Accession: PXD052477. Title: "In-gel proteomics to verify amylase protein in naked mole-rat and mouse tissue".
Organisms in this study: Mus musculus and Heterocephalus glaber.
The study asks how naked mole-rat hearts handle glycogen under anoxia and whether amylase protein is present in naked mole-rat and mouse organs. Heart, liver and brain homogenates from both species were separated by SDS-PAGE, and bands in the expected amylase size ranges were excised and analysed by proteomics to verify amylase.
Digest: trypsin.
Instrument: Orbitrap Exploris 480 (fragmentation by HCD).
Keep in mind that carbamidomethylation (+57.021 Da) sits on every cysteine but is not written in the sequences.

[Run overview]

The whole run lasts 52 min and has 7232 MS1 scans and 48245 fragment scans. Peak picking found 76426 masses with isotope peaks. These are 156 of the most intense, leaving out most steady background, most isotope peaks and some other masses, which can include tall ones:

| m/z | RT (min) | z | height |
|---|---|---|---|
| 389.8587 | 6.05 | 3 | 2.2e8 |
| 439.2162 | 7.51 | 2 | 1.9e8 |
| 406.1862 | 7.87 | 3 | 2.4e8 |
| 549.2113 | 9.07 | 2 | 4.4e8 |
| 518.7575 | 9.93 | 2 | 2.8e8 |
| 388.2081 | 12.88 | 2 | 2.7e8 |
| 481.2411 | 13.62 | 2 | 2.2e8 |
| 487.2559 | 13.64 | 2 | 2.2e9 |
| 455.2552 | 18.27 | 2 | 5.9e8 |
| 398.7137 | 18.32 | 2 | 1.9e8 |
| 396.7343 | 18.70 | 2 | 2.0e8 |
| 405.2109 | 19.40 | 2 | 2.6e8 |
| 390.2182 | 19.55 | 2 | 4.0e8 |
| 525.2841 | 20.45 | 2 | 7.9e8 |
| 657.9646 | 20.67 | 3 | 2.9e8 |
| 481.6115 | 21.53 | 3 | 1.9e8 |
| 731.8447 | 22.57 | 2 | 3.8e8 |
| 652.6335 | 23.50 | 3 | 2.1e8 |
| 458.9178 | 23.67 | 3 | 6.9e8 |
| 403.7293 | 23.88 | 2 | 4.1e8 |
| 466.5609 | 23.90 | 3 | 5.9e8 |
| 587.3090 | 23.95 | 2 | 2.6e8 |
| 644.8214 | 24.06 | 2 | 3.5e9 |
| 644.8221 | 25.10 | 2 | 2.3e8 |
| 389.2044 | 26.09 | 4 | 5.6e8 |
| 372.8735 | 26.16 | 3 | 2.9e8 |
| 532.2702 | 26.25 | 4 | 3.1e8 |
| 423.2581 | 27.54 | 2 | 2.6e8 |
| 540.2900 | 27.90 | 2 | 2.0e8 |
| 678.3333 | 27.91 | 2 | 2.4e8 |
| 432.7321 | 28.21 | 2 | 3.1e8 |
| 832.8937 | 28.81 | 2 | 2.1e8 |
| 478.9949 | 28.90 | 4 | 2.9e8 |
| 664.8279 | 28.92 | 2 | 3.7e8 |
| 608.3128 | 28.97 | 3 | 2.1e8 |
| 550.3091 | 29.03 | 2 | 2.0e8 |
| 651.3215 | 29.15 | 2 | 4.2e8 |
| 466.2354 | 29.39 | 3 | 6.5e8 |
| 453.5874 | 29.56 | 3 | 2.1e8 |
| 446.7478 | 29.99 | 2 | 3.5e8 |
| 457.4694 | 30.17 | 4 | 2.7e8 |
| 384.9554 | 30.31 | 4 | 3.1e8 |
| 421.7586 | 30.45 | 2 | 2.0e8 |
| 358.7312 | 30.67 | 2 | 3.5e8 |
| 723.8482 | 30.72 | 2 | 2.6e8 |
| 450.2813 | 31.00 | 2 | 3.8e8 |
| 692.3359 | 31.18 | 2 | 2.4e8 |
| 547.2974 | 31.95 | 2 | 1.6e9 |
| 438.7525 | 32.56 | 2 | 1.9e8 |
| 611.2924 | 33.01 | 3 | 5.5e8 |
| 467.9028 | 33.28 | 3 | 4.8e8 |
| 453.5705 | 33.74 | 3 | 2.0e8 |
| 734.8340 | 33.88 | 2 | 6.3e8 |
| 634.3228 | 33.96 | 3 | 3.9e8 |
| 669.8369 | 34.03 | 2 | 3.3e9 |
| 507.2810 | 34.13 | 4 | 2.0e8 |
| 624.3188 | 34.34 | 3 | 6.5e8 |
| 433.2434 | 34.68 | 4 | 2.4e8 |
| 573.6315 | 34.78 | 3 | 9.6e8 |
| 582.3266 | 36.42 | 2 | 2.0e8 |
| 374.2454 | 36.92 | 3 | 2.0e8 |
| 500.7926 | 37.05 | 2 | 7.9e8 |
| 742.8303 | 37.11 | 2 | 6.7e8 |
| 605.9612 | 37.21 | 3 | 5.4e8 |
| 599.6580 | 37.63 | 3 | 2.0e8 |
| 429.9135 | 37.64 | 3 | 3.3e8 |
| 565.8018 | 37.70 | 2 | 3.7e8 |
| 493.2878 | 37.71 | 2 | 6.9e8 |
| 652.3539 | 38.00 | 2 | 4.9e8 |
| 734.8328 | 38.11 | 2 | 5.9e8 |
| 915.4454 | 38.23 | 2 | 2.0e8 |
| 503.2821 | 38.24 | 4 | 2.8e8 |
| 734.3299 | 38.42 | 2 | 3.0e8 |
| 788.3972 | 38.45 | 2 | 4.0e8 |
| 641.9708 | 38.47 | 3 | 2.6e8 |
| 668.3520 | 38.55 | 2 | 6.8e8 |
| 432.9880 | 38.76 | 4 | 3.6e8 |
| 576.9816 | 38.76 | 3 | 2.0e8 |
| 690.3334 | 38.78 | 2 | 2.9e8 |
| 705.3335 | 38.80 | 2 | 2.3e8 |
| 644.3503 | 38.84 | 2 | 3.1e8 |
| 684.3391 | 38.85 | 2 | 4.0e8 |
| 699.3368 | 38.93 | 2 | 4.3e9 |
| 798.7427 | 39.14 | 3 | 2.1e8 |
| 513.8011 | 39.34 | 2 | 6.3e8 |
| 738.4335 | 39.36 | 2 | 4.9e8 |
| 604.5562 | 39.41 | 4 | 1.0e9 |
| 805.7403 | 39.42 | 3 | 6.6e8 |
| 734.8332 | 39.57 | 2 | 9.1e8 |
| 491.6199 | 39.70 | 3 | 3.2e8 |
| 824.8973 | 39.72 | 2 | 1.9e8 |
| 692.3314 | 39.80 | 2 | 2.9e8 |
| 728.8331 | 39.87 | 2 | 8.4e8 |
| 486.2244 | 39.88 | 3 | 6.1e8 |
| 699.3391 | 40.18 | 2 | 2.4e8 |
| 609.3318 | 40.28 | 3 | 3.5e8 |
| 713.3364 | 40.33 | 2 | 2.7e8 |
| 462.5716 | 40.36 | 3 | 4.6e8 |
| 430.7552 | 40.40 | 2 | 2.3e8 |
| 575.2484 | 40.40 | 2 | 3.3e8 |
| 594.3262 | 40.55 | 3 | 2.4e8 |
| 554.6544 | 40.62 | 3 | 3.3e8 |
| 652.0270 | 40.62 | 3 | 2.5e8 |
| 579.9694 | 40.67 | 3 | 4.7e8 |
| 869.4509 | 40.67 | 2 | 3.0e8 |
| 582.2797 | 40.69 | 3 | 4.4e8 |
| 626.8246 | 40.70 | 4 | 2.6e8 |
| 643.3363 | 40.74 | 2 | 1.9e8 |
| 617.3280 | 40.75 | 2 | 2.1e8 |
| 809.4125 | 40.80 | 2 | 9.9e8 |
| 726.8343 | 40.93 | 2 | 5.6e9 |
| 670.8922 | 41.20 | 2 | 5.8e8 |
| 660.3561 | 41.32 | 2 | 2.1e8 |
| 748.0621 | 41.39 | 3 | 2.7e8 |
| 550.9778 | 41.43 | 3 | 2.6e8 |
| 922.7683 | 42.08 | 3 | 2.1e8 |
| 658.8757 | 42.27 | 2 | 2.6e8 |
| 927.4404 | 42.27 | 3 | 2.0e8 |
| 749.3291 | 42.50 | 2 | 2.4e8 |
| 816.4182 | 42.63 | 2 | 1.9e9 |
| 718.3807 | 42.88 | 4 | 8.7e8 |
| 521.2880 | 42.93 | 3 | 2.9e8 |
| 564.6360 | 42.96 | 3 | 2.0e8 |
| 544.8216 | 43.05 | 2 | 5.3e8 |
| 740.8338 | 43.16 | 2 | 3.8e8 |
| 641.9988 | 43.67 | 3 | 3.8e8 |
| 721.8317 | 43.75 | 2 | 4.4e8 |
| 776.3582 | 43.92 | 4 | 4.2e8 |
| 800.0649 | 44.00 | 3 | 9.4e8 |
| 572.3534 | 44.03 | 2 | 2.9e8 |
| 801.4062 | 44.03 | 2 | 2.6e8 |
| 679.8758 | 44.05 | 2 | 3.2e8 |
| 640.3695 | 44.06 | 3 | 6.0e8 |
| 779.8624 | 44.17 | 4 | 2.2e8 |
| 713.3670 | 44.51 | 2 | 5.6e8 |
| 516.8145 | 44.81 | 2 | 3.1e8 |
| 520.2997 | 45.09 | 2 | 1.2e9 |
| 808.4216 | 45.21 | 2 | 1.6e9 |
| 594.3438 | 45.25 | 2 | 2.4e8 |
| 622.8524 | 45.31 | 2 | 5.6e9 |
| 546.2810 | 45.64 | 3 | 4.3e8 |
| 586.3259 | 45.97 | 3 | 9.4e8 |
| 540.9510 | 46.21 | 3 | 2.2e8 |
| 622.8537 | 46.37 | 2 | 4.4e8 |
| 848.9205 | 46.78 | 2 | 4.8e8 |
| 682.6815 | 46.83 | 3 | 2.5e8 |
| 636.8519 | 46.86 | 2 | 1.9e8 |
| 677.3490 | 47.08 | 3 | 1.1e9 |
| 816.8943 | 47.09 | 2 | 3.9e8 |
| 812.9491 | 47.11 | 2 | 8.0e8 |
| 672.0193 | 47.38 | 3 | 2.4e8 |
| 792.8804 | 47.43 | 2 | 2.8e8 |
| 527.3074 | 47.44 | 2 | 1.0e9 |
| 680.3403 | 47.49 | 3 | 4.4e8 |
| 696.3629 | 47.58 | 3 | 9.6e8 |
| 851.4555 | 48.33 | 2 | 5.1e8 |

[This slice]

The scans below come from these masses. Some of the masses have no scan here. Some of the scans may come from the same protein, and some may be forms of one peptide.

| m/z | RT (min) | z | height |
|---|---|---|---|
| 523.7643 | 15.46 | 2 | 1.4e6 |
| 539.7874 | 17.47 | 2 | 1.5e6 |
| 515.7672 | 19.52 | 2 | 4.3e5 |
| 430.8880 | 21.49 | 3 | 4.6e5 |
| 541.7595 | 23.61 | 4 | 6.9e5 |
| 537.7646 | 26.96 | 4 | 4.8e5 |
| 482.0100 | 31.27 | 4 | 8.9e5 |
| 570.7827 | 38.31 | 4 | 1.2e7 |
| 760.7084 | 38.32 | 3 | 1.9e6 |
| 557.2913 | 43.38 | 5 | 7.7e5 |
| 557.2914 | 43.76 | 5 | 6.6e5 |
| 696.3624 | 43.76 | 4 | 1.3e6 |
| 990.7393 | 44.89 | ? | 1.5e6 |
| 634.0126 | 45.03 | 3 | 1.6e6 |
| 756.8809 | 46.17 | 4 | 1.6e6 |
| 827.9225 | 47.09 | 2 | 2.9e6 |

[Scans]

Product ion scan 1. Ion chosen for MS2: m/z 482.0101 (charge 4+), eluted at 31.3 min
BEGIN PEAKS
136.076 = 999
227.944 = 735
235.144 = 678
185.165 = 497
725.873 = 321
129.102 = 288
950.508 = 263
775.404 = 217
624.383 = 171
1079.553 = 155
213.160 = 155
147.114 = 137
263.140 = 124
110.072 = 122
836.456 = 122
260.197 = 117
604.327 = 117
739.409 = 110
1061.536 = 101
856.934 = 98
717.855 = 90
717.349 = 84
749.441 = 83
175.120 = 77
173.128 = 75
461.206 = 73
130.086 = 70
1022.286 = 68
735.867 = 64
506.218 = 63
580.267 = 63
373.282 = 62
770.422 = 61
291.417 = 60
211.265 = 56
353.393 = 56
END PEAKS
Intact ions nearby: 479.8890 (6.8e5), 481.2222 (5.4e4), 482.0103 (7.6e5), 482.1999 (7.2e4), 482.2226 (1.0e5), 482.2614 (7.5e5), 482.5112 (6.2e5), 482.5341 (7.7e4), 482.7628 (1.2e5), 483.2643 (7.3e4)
Top candidate: IVYVNEKEGGPN[Deamidated]NHLLK 0.95; else IVYVNEKEGGPNN[Deamidated]HLLK 0.05
Protein: Carboxypeptidase E (Cpe, Q00493, Mus musculus)
Fragment assignments, taking the likeliest candidate: {"110.072": "imm(H)", "129.102": "y_1-H2O", "130.086": "y_1-NH3", "136.076": "imm(Y)", "147.114": "y_1", "185.165": "a_2", "213.160": "b_2", "235.144": "internal-VY-CO", "260.197": "y_2", "263.140": "internal-VY", "373.282": "y_3", "604.327": "y_11^2", "624.383": "y_5", "717.349": "y_13-NH3^2", "717.855": "y_13-NH3^2 M+1", "725.873": "y_13^2", "739.409": "y_6", "775.404": "y_14^2", "836.456": "y_7", "856.934": "y_15^2", "950.508": "y_9", "1061.536": "y_10-H2O", "1079.553": "y_10"}

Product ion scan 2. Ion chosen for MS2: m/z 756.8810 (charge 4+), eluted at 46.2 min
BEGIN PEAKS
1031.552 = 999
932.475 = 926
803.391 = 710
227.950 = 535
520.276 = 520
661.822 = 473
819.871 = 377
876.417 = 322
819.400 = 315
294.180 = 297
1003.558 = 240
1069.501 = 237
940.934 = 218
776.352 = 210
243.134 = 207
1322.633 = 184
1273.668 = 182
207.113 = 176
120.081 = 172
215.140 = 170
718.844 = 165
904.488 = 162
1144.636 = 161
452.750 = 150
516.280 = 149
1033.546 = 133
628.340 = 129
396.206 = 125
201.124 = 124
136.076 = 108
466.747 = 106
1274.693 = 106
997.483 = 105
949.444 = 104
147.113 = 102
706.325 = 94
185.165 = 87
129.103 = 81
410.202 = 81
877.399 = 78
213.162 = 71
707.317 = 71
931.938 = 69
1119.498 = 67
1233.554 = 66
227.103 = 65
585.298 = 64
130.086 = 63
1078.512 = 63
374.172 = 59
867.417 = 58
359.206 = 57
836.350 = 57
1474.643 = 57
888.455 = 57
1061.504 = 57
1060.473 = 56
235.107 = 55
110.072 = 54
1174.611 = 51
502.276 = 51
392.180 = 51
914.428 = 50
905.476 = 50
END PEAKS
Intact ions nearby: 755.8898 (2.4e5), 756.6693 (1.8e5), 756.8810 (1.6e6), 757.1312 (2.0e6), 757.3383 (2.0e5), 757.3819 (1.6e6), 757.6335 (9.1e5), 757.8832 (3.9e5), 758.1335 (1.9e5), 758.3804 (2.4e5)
Top candidate: SFEGRELLVIELSDNPGVHEPGEPEFK 0.99
Protein: Carboxypeptidase E (Cpe, Q00493, Mus musculus)
Fragment assignments: {"110.072": "imm(H)", "120.081": "imm(F)", "129.103": "y_1-H2O", "130.086": "y_1-NH3", "147.113": "y_1", "185.165": "internal-LV-CO", "201.124": "internal-LS", "207.113": "a_2", "213.162": "internal-LV", "215.140": "internal-EL-CO", "227.103": "internal-EP", "235.107": "b_2", "243.134": "internal-EL", "294.180": "y_2", "374.172": "internal-PEF", "410.202": "b_7^2", "466.747": "b_8^2", "516.280": "b_9^2", "520.276": "y_4", "628.340": "b_11-H2O^2", "661.822": "y_12^2", "706.325": "b_6", "718.844": "y_13^2", "776.352": "y_14^2", "803.391": "y_7", "819.400": "b_7", "819.871": "y_15^2", "867.417": "y_16-H2O^2", "876.417": "y_16^2", "904.488": "a_8", "914.428": "y_8-H2O", "931.938": "y_17-H2O^2", "932.475": "b_8", "940.934": "y_17^2", "997.483": "y_18^2", "1003.558": "a_9", "1031.552": "b_9", "1069.501": "y_9", "1144.636": "b_10", "1273.668": "b_11", "1322.633": "y_12"}

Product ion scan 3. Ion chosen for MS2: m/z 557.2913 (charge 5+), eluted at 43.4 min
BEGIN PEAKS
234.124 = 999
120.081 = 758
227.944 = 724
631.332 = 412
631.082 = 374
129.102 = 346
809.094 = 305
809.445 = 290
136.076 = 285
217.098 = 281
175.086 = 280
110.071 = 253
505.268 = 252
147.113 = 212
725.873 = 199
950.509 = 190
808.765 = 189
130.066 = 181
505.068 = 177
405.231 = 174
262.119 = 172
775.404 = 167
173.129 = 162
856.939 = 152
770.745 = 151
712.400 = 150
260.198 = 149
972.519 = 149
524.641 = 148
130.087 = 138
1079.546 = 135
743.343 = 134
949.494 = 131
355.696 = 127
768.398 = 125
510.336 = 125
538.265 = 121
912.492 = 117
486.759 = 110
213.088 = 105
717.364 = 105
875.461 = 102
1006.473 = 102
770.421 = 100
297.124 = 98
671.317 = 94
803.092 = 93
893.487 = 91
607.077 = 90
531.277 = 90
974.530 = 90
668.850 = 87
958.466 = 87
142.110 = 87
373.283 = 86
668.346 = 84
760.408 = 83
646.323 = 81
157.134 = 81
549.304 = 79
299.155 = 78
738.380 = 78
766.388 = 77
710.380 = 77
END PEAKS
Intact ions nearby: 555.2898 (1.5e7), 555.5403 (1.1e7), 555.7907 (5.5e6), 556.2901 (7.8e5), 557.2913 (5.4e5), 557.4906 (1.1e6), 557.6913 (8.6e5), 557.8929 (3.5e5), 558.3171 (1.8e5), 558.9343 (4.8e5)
Relative to scan 1, this peptide measures about 857.41 Da heavier. Shared peaks include that scan's y_1, y_2, y_3, y_9, y_10, y_13^2, y_14^2 and y_15^2.
Top candidate: NFPDLDRIVYVNEKEGGPNN[Deamidated]HLLK 0.60; else NFPDLDRIVYVNEKEGGPN[Deamidated]NHLLK 0.35
Protein: Carboxypeptidase E (Cpe, Q00493, Mus musculus)
Fragment assignments, taking the likeliest candidate: {"110.071": "imm(H)", "120.081": "imm(F)", "129.102": "y_1-H2O", "130.087": "y_1-NH3", "136.076": "imm(Y)", "147.113": "y_1", "213.088": "internal-PD", "234.124": "a_2", "260.198": "y_2", "262.119": "b_2", "373.283": "y_3", "505.068": "y_22^5", "505.268": "y_22^5 M+1", "510.336": "y_4", "531.277": "y_10-H2O^2", "668.850": "y_12^2", "717.364": "y_13-NH3^2", "725.873": "y_13^2", "770.421": "y_20^3", "775.404": "y_14^2", "808.765": "y_21^3", "809.094": "y_21^3 M+1", "856.939": "y_15^2", "893.487": "y_8", "950.509": "y_9", "1079.546": "y_10"}

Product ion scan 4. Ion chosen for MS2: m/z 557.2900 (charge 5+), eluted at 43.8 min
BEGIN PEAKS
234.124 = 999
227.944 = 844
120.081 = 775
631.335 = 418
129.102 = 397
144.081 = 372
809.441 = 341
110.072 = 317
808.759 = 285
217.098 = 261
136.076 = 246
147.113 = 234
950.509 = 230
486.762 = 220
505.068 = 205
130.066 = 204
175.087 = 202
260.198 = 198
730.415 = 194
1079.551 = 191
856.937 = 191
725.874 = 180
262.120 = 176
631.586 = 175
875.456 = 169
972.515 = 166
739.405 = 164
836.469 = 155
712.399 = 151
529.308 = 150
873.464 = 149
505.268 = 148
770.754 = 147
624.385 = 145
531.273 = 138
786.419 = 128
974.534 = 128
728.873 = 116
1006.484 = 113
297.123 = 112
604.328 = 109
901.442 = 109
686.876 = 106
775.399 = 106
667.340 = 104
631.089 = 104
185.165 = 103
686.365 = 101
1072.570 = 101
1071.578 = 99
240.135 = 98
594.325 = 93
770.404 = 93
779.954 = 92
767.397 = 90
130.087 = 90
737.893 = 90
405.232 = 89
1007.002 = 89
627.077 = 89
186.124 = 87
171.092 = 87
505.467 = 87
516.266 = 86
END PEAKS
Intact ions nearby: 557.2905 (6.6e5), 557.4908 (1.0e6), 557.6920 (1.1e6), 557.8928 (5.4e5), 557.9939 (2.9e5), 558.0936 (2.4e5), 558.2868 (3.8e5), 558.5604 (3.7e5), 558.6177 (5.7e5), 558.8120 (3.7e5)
Relative to scan 1, the neutral mass is about 857.40 Da heavier. Recurring here: that scan's y_6, y_7, y_9, y_10, y_11^2, y_13^2, y_14^2 and y_15^2.
Top candidate: NFPDLDRIVYVNEKEGGPN[Deamidated]NHLLK 0.90; else NFPDLDRIVYVNEKEGGPNN[Deamidated]HLLK 0.10
Protein: Carboxypeptidase E (Cpe, Q00493, Mus musculus)
Fragment assignments, taking the likeliest candidate: {"110.072": "imm(H)", "120.081": "imm(F)", "129.102": "y_1-H2O", "130.087": "y_1-NH3", "136.076": "imm(Y)", "147.113": "y_1", "234.124": "a_2", "260.198": "y_2", "262.120": "b_2", "505.068": "y_22^5", "505.268": "y_22^5 M+1", "505.467": "y_22^5 M+2", "531.273": "y_10-H2O^2", "604.328": "y_11^2", "624.385": "y_5", "725.874": "y_13^2", "739.405": "y_6", "775.399": "y_14^2", "808.759": "y_21^3", "836.469": "y_7", "856.937": "y_15^2", "950.509": "y_9", "1079.551": "y_10"}

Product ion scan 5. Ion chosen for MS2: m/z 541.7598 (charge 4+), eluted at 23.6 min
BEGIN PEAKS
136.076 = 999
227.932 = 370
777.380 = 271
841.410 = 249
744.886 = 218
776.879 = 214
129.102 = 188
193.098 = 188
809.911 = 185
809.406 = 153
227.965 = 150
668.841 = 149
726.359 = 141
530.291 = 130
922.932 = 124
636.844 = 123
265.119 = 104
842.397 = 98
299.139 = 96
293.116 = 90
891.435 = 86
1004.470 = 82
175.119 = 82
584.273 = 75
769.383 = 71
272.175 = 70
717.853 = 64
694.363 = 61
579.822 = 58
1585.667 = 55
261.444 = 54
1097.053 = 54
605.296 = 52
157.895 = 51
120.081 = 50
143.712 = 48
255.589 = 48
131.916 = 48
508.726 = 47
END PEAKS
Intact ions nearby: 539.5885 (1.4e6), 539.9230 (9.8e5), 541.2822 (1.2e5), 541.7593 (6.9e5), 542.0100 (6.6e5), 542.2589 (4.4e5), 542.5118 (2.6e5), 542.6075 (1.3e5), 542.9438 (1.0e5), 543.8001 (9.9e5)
Top candidate: VGYYETDNYTRPSPAM[Oxidation]KR 0.90
Protein: Fatty-acid amide hydrolase 1 (Faah, A0AAX6QH07, Heterocephalus glaber)
Fragment assignments: {"129.102": "a_2", "136.076": "imm(Y)", "175.119": "y_1", "265.119": "internal-YT", "293.116": "internal-YE", "530.291": "y_9^2", "636.844": "y_11-CH4SO^2", "668.841": "y_11^2", "694.363": "y_12-CH4SO^2", "717.853": "y_12-NH3^2", "726.359": "y_12^2", "744.886": "y_13-CH4SO^2", "776.879": "y_13^2", "777.380": "y_13^2 M+1", "809.406": "y_14-CH4SO^2", "809.911": "y_14-CH4SO^2 M+1", "841.410": "y_14^2", "922.932": "y_15^2", "1004.470": "y_16^2"}

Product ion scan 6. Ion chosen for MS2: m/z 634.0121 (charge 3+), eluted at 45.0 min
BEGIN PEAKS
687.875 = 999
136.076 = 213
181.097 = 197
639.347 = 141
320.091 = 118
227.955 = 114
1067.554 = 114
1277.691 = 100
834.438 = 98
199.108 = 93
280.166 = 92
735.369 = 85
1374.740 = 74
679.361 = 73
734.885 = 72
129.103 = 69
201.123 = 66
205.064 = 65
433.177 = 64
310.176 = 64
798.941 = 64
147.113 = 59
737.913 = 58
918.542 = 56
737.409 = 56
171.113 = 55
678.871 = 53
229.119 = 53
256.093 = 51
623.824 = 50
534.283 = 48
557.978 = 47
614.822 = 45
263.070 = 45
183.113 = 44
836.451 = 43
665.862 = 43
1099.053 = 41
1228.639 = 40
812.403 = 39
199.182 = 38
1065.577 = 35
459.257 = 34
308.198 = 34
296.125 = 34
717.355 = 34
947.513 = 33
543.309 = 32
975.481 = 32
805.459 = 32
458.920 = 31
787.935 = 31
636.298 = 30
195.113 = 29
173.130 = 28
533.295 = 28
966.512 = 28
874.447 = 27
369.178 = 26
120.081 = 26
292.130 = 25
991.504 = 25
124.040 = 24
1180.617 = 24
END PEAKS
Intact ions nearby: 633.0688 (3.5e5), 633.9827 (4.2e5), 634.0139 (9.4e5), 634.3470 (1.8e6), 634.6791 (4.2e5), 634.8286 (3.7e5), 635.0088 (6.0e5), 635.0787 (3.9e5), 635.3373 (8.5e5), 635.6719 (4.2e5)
Top candidate: LDPTVPPLPFREEVYK 0.99
Protein: Fatty-acid amide hydrolase 1 (Faah, A0AAX6QH07, Heterocephalus glaber)
Fragment assignments: {"120.081": "imm(F)", "129.103": "y_1-H2O", "136.076": "imm(Y)", "147.113": "y_1", "171.113": "internal-PT-CO", "181.097": "internal-PT-H2O", "195.113": "internal-PP", "199.108": "internal-PT", "201.123": "a_2", "229.119": "b_2", "308.198": "internal-PPL", "310.176": "y_2", "534.283": "y_8^2", "557.978": "y_14^3", "639.347": "y_10^2", "678.871": "y_11-H2O^2", "679.361": "y_11-NH3^2", "687.875": "y_11^2", "737.409": "y_12^2", "737.913": "y_12^2 M+1", "787.935": "y_13^2", "836.451": "y_14^2", "1067.554": "y_8", "1277.691": "y_10", "1374.740": "y_11"}

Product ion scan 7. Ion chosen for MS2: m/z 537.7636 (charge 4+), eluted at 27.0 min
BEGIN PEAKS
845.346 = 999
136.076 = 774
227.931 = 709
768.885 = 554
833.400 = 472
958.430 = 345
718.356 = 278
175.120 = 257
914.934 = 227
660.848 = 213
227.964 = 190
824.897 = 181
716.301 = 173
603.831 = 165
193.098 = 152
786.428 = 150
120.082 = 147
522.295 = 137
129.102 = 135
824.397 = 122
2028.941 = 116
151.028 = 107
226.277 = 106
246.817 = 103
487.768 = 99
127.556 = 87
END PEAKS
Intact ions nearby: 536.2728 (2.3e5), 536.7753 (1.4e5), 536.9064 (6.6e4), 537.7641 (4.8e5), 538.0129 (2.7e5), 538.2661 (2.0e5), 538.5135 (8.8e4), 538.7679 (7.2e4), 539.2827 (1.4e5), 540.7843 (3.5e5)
Against scan 5, this peptide measures about 15.98 Da lighter. Recurring here: scan 5's y_1. Shifted by that mass, divided by the ion's charge: scan 5's y_9^2 to 522.295, y_11^2 to 660.848, y_12^2 to 718.356, y_13^2 to 768.885, y_14^2 to 833.400.
Top candidate: VGYYETDNYTRPSPAMKR 0.99
Protein: Fatty-acid amide hydrolase 1 (Faah, A0AAX6QH07, Heterocephalus glaber)
Fragment assignments: {"129.102": "a_2", "136.076": "imm(Y)", "175.120": "y_1", "522.295": "y_9^2", "603.831": "y_10^2", "660.848": "y_11^2", "718.356": "y_12^2", "768.885": "y_13^2", "786.428": "y_7", "824.397": "y_14-H2O^2", "824.897": "y_14-NH3^2", "833.400": "y_14^2", "914.934": "y_15^2"}

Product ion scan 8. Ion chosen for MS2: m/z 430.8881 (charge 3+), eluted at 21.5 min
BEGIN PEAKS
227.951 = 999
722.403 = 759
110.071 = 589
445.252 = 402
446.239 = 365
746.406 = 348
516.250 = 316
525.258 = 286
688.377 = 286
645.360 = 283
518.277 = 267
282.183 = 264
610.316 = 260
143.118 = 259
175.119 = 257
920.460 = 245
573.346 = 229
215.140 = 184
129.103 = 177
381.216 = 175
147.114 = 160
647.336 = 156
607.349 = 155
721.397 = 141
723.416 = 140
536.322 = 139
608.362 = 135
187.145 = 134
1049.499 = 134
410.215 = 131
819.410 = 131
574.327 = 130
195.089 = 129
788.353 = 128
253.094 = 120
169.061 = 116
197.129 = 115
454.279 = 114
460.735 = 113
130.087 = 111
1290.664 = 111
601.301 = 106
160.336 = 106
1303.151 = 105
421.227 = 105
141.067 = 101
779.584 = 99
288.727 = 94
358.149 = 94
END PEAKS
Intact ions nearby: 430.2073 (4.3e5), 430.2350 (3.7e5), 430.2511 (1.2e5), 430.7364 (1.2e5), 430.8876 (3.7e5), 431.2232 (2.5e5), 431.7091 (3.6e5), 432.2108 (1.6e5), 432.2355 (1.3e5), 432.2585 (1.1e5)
Top candidate: AGLETMDKAAQR 0.99
Protein: Fatty-acid amide hydrolase 1 (Faah, A0AAX6QH07, Heterocephalus glaber)
Fragment assignments: {"175.119": "y_1", "410.215": "y_7^2", "445.252": "y_4", "460.735": "y_8^2", "516.250": "y_9-H2O^2", "525.258": "y_9^2", "573.346": "y_5", "601.301": "y_11-H2O^2", "610.316": "y_11^2", "688.377": "y_6", "819.410": "y_7", "920.460": "y_8", "1049.499": "y_9"}

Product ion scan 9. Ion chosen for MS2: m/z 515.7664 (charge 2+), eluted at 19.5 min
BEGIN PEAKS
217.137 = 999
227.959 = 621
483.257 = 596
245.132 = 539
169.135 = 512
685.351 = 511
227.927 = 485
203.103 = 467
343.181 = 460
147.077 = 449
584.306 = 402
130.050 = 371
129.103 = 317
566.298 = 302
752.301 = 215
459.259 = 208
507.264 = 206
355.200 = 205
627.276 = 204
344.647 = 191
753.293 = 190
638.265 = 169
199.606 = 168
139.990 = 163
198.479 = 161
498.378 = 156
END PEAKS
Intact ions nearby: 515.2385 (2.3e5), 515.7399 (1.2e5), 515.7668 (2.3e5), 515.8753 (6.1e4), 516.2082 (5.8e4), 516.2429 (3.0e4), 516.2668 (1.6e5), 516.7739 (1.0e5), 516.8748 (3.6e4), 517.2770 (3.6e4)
Top candidate: LMTPEKQPS 0.95
Protein: Fatty-acid amide hydrolase 1 (Faah, A0AAX6QH07, Heterocephalus glaber)
Fragment assignments: {"203.103": "y_2", "217.137": "a_2", "245.132": "b_2", "343.181": "y_6^2", "355.200": "internal-PEK", "459.259": "y_4", "483.257": "internal-PEKQ", "685.351": "y_6"}

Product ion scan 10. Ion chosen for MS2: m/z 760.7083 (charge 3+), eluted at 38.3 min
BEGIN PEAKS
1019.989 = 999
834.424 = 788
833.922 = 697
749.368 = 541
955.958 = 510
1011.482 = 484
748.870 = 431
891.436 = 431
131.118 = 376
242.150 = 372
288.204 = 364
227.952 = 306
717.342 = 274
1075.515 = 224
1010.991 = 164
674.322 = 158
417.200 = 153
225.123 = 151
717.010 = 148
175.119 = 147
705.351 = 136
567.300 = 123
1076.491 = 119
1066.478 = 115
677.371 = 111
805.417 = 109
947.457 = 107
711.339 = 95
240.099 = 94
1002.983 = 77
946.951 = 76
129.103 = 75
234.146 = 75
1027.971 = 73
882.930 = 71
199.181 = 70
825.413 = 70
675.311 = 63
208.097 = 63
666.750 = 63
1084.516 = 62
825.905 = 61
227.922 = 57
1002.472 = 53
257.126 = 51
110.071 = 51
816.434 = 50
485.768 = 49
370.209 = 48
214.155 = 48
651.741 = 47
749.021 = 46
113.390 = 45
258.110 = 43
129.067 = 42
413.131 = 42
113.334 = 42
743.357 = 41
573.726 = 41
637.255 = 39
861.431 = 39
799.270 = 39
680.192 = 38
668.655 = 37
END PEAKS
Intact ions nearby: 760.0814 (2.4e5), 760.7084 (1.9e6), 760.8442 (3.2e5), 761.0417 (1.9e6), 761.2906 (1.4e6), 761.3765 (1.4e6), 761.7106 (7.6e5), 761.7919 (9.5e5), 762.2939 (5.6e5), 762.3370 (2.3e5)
Top candidate: LQQEDGISFEYHRYPELR 0.99
Protein: Carboxypeptidase E (Cpe, Q00493, Mus musculus)
Fragment assignments: {"110.071": "imm(H)", "175.119": "y_1", "214.155": "a_2", "225.123": "b_2-NH3", "240.099": "internal-QE-H2O", "242.150": "b_2", "257.126": "internal-QQ", "258.110": "internal-QE", "288.204": "y_2", "370.209": "b_3", "485.768": "y_7^2", "567.300": "y_8^2", "677.371": "y_5", "705.351": "y_10^2", "748.870": "y_11^2", "749.368": "y_11^2 M+1", "805.417": "y_12^2", "816.434": "y_6-NH3", "825.413": "y_13-NH3^2", "833.922": "y_13^2", "834.424": "y_13^2 M+1", "882.930": "y_14-NH3^2", "891.436": "y_14^2", "946.951": "y_15-H2O^2", "947.457": "y_15-NH3^2", "955.958": "y_15^2", "1010.991": "y_16-H2O^2", "1011.482": "y_16-NH3^2", "1019.989": "y_16^2", "1075.515": "y_17-NH3^2"}

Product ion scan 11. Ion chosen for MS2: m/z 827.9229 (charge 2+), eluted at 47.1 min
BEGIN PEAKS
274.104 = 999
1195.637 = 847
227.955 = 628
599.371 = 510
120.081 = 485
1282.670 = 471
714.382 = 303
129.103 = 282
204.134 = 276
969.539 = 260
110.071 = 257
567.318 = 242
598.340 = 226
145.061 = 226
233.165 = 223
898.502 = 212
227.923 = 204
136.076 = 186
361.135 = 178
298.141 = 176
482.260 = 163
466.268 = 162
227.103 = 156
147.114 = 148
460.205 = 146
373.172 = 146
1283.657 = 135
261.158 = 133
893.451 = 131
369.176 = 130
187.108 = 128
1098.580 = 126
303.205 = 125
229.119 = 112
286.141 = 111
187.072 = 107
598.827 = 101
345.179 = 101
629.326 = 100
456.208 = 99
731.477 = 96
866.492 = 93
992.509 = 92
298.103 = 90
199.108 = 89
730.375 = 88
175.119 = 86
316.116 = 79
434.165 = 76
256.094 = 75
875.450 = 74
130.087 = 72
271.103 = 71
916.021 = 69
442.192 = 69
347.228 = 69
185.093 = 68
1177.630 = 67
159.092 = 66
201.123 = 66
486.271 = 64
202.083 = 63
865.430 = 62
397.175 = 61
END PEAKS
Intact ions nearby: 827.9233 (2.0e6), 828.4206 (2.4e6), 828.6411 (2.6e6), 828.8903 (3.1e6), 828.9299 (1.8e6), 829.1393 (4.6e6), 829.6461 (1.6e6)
Top candidate: SGEVSPEAALFTYVGK 0.99
Protein: Fatty-acid amide hydrolase 1 (Faah, A0AAX6QH07, Heterocephalus glaber)
Fragment assignments: {"120.081": "imm(F)", "129.103": "y_1-H2O", "130.087": "y_1-NH3", "136.076": "imm(Y)", "145.061": "b_2", "147.114": "y_1", "185.093": "internal-SP", "187.072": "internal-GE", "187.108": "y_2-NH3", "199.108": "internal-PE-CO", "201.123": "internal-EV-CO", "204.134": "y_2", "227.103": "internal-PE", "229.119": "internal-EV", "233.165": "internal-LF-CO", "256.094": "b_3-H2O", "261.158": "internal-LF", "274.104": "b_3", "286.141": "internal-GEV", "298.141": "internal-PEA", "303.205": "y_3", "345.179": "a_4", "369.176": "internal-PEAA", "373.172": "b_4", "442.192": "b_5-H2O", "460.205": "b_5", "466.268": "y_4", "482.260": "internal-PEAAL", "567.318": "y_5", "629.326": "internal-PEAALF", "714.382": "y_6", "898.502": "y_8", "969.539": "y_9", "1098.580": "y_10", "1177.630": "y_11-H2O", "1195.637": "y_11", "1282.670": "y_12"}

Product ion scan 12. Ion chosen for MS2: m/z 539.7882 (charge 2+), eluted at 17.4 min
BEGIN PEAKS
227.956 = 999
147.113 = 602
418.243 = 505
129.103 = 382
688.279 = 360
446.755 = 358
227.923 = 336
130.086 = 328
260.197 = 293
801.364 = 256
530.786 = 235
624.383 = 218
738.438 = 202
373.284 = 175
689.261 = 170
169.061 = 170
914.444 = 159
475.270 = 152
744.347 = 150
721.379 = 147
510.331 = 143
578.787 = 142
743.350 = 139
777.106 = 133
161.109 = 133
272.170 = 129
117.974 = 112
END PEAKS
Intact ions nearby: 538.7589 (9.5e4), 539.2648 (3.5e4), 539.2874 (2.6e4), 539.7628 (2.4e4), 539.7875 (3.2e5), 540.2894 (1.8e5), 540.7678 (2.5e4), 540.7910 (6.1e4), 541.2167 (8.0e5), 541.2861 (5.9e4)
Relative to scan 1, this peptide measures about 846.45 Da lighter. The peaks in common include that scan's y_1, y_2, y_3 and y_5.
Top candidate: EGGPNNHLLK 0.99
Protein: Carboxypeptidase E (Cpe, Q00493, Mus musculus)
Fragment assignments: {"129.103": "y_1-H2O", "130.086": "y_1-NH3", "147.113": "y_1", "169.061": "b_2-H2O", "260.197": "y_2", "373.284": "y_3", "418.243": "y_7^2", "446.755": "y_8^2", "475.270": "y_9^2", "510.331": "y_4", "530.786": "precursor-H2O^2", "624.383": "y_5", "688.279": "b_7-H2O", "689.261": "b_7-NH3", "738.438": "y_6", "801.364": "b_8-H2O", "914.444": "b_9-H2O"}

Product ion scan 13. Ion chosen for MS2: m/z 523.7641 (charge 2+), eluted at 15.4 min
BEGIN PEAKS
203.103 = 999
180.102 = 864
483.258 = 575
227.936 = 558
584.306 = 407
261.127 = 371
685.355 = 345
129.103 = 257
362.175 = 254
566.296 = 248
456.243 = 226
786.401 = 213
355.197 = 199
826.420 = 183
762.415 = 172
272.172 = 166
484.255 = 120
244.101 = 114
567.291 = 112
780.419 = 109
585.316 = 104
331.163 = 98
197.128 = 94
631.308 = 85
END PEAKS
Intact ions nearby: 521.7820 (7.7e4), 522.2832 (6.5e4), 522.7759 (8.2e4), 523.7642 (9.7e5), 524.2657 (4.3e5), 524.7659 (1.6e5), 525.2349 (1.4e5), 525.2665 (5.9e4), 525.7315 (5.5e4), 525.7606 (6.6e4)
Compared with scan 9, the neutral mass is about 16.00 Da heavier. Recurring here: scan 9's y_2 and y_6. Shifted by that mass: that scan's b_2 to 261.127.
Top candidate: LM[Oxidation]TPEKQPS 0.99
Protein: Fatty-acid amide hydrolase 1 (Faah, A0AAX6QH07, Heterocephalus glaber)
Fragment assignments: {"197.128": "b_2-CH4SO", "203.103": "y_2", "261.127": "b_2", "331.163": "y_3", "355.197": "internal-PEK", "362.175": "b_3", "483.258": "internal-PEKQ", "685.355": "y_6", "786.401": "y_7", "826.420": "b_7-H2O"}

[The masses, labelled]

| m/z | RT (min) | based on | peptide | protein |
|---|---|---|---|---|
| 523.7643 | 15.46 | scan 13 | LM[Oxidation]TPEKQPS | Faah |
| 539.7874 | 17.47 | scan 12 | EGGPNNHLLK | Cpe |
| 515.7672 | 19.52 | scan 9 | LMTPEKQPS | Faah |
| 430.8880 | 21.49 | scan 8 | AGLETMDKAAQR | Faah |
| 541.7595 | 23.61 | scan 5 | VGYYETDNYTRPSPAM[Oxidation]KR | Faah |
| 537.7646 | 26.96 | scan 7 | VGYYETDNYTRPSPAMKR | Faah |
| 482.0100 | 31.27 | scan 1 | IVYVNEKEGGPN[Deamidated]NHLLK (site uncertain) | Cpe |
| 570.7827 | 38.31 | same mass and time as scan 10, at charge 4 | LQQEDGISFEYHRYPELR | Cpe |
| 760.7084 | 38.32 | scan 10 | LQQEDGISFEYHRYPELR | Cpe |
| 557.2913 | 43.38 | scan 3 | NFPDLDRIVYVNEKEGGPNN[Deamidated]HLLK (site uncertain) | Cpe |
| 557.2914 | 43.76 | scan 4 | NFPDLDRIVYVNEKEGGPN[Deamidated]NHLLK (site uncertain) | Cpe |
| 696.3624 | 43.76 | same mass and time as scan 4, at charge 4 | NFPDLDRIVYVNEKEGGPN[Deamidated]NHLLK (site uncertain) | Cpe |
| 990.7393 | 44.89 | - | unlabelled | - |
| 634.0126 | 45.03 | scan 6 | LDPTVPPLPFREEVYK | Faah |
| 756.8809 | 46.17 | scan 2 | SFEGRELLVIELSDNPGVHEPGEPEFK | Cpe |
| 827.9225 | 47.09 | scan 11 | SGEVSPEAALFTYVGK | Faah |

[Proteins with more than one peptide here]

- Scans 1, 2, 3, 4, 10 and 12: 5 peptides of Carboxypeptidase E (Cpe, Q00493, Mus musculus). These scans cover residues 43-60, 82-108 and 190-213 of its 476 residues.
- Scans 5, 6, 7, 8, 9, 11 and 13: 5 peptides of Fatty-acid amide hydrolase 1 (Faah, A0AAX6QH07, Heterocephalus glaber). These scans cover residues 50-61, 88-103, 305-320, 327-344 and 571-579 of its 579 residues.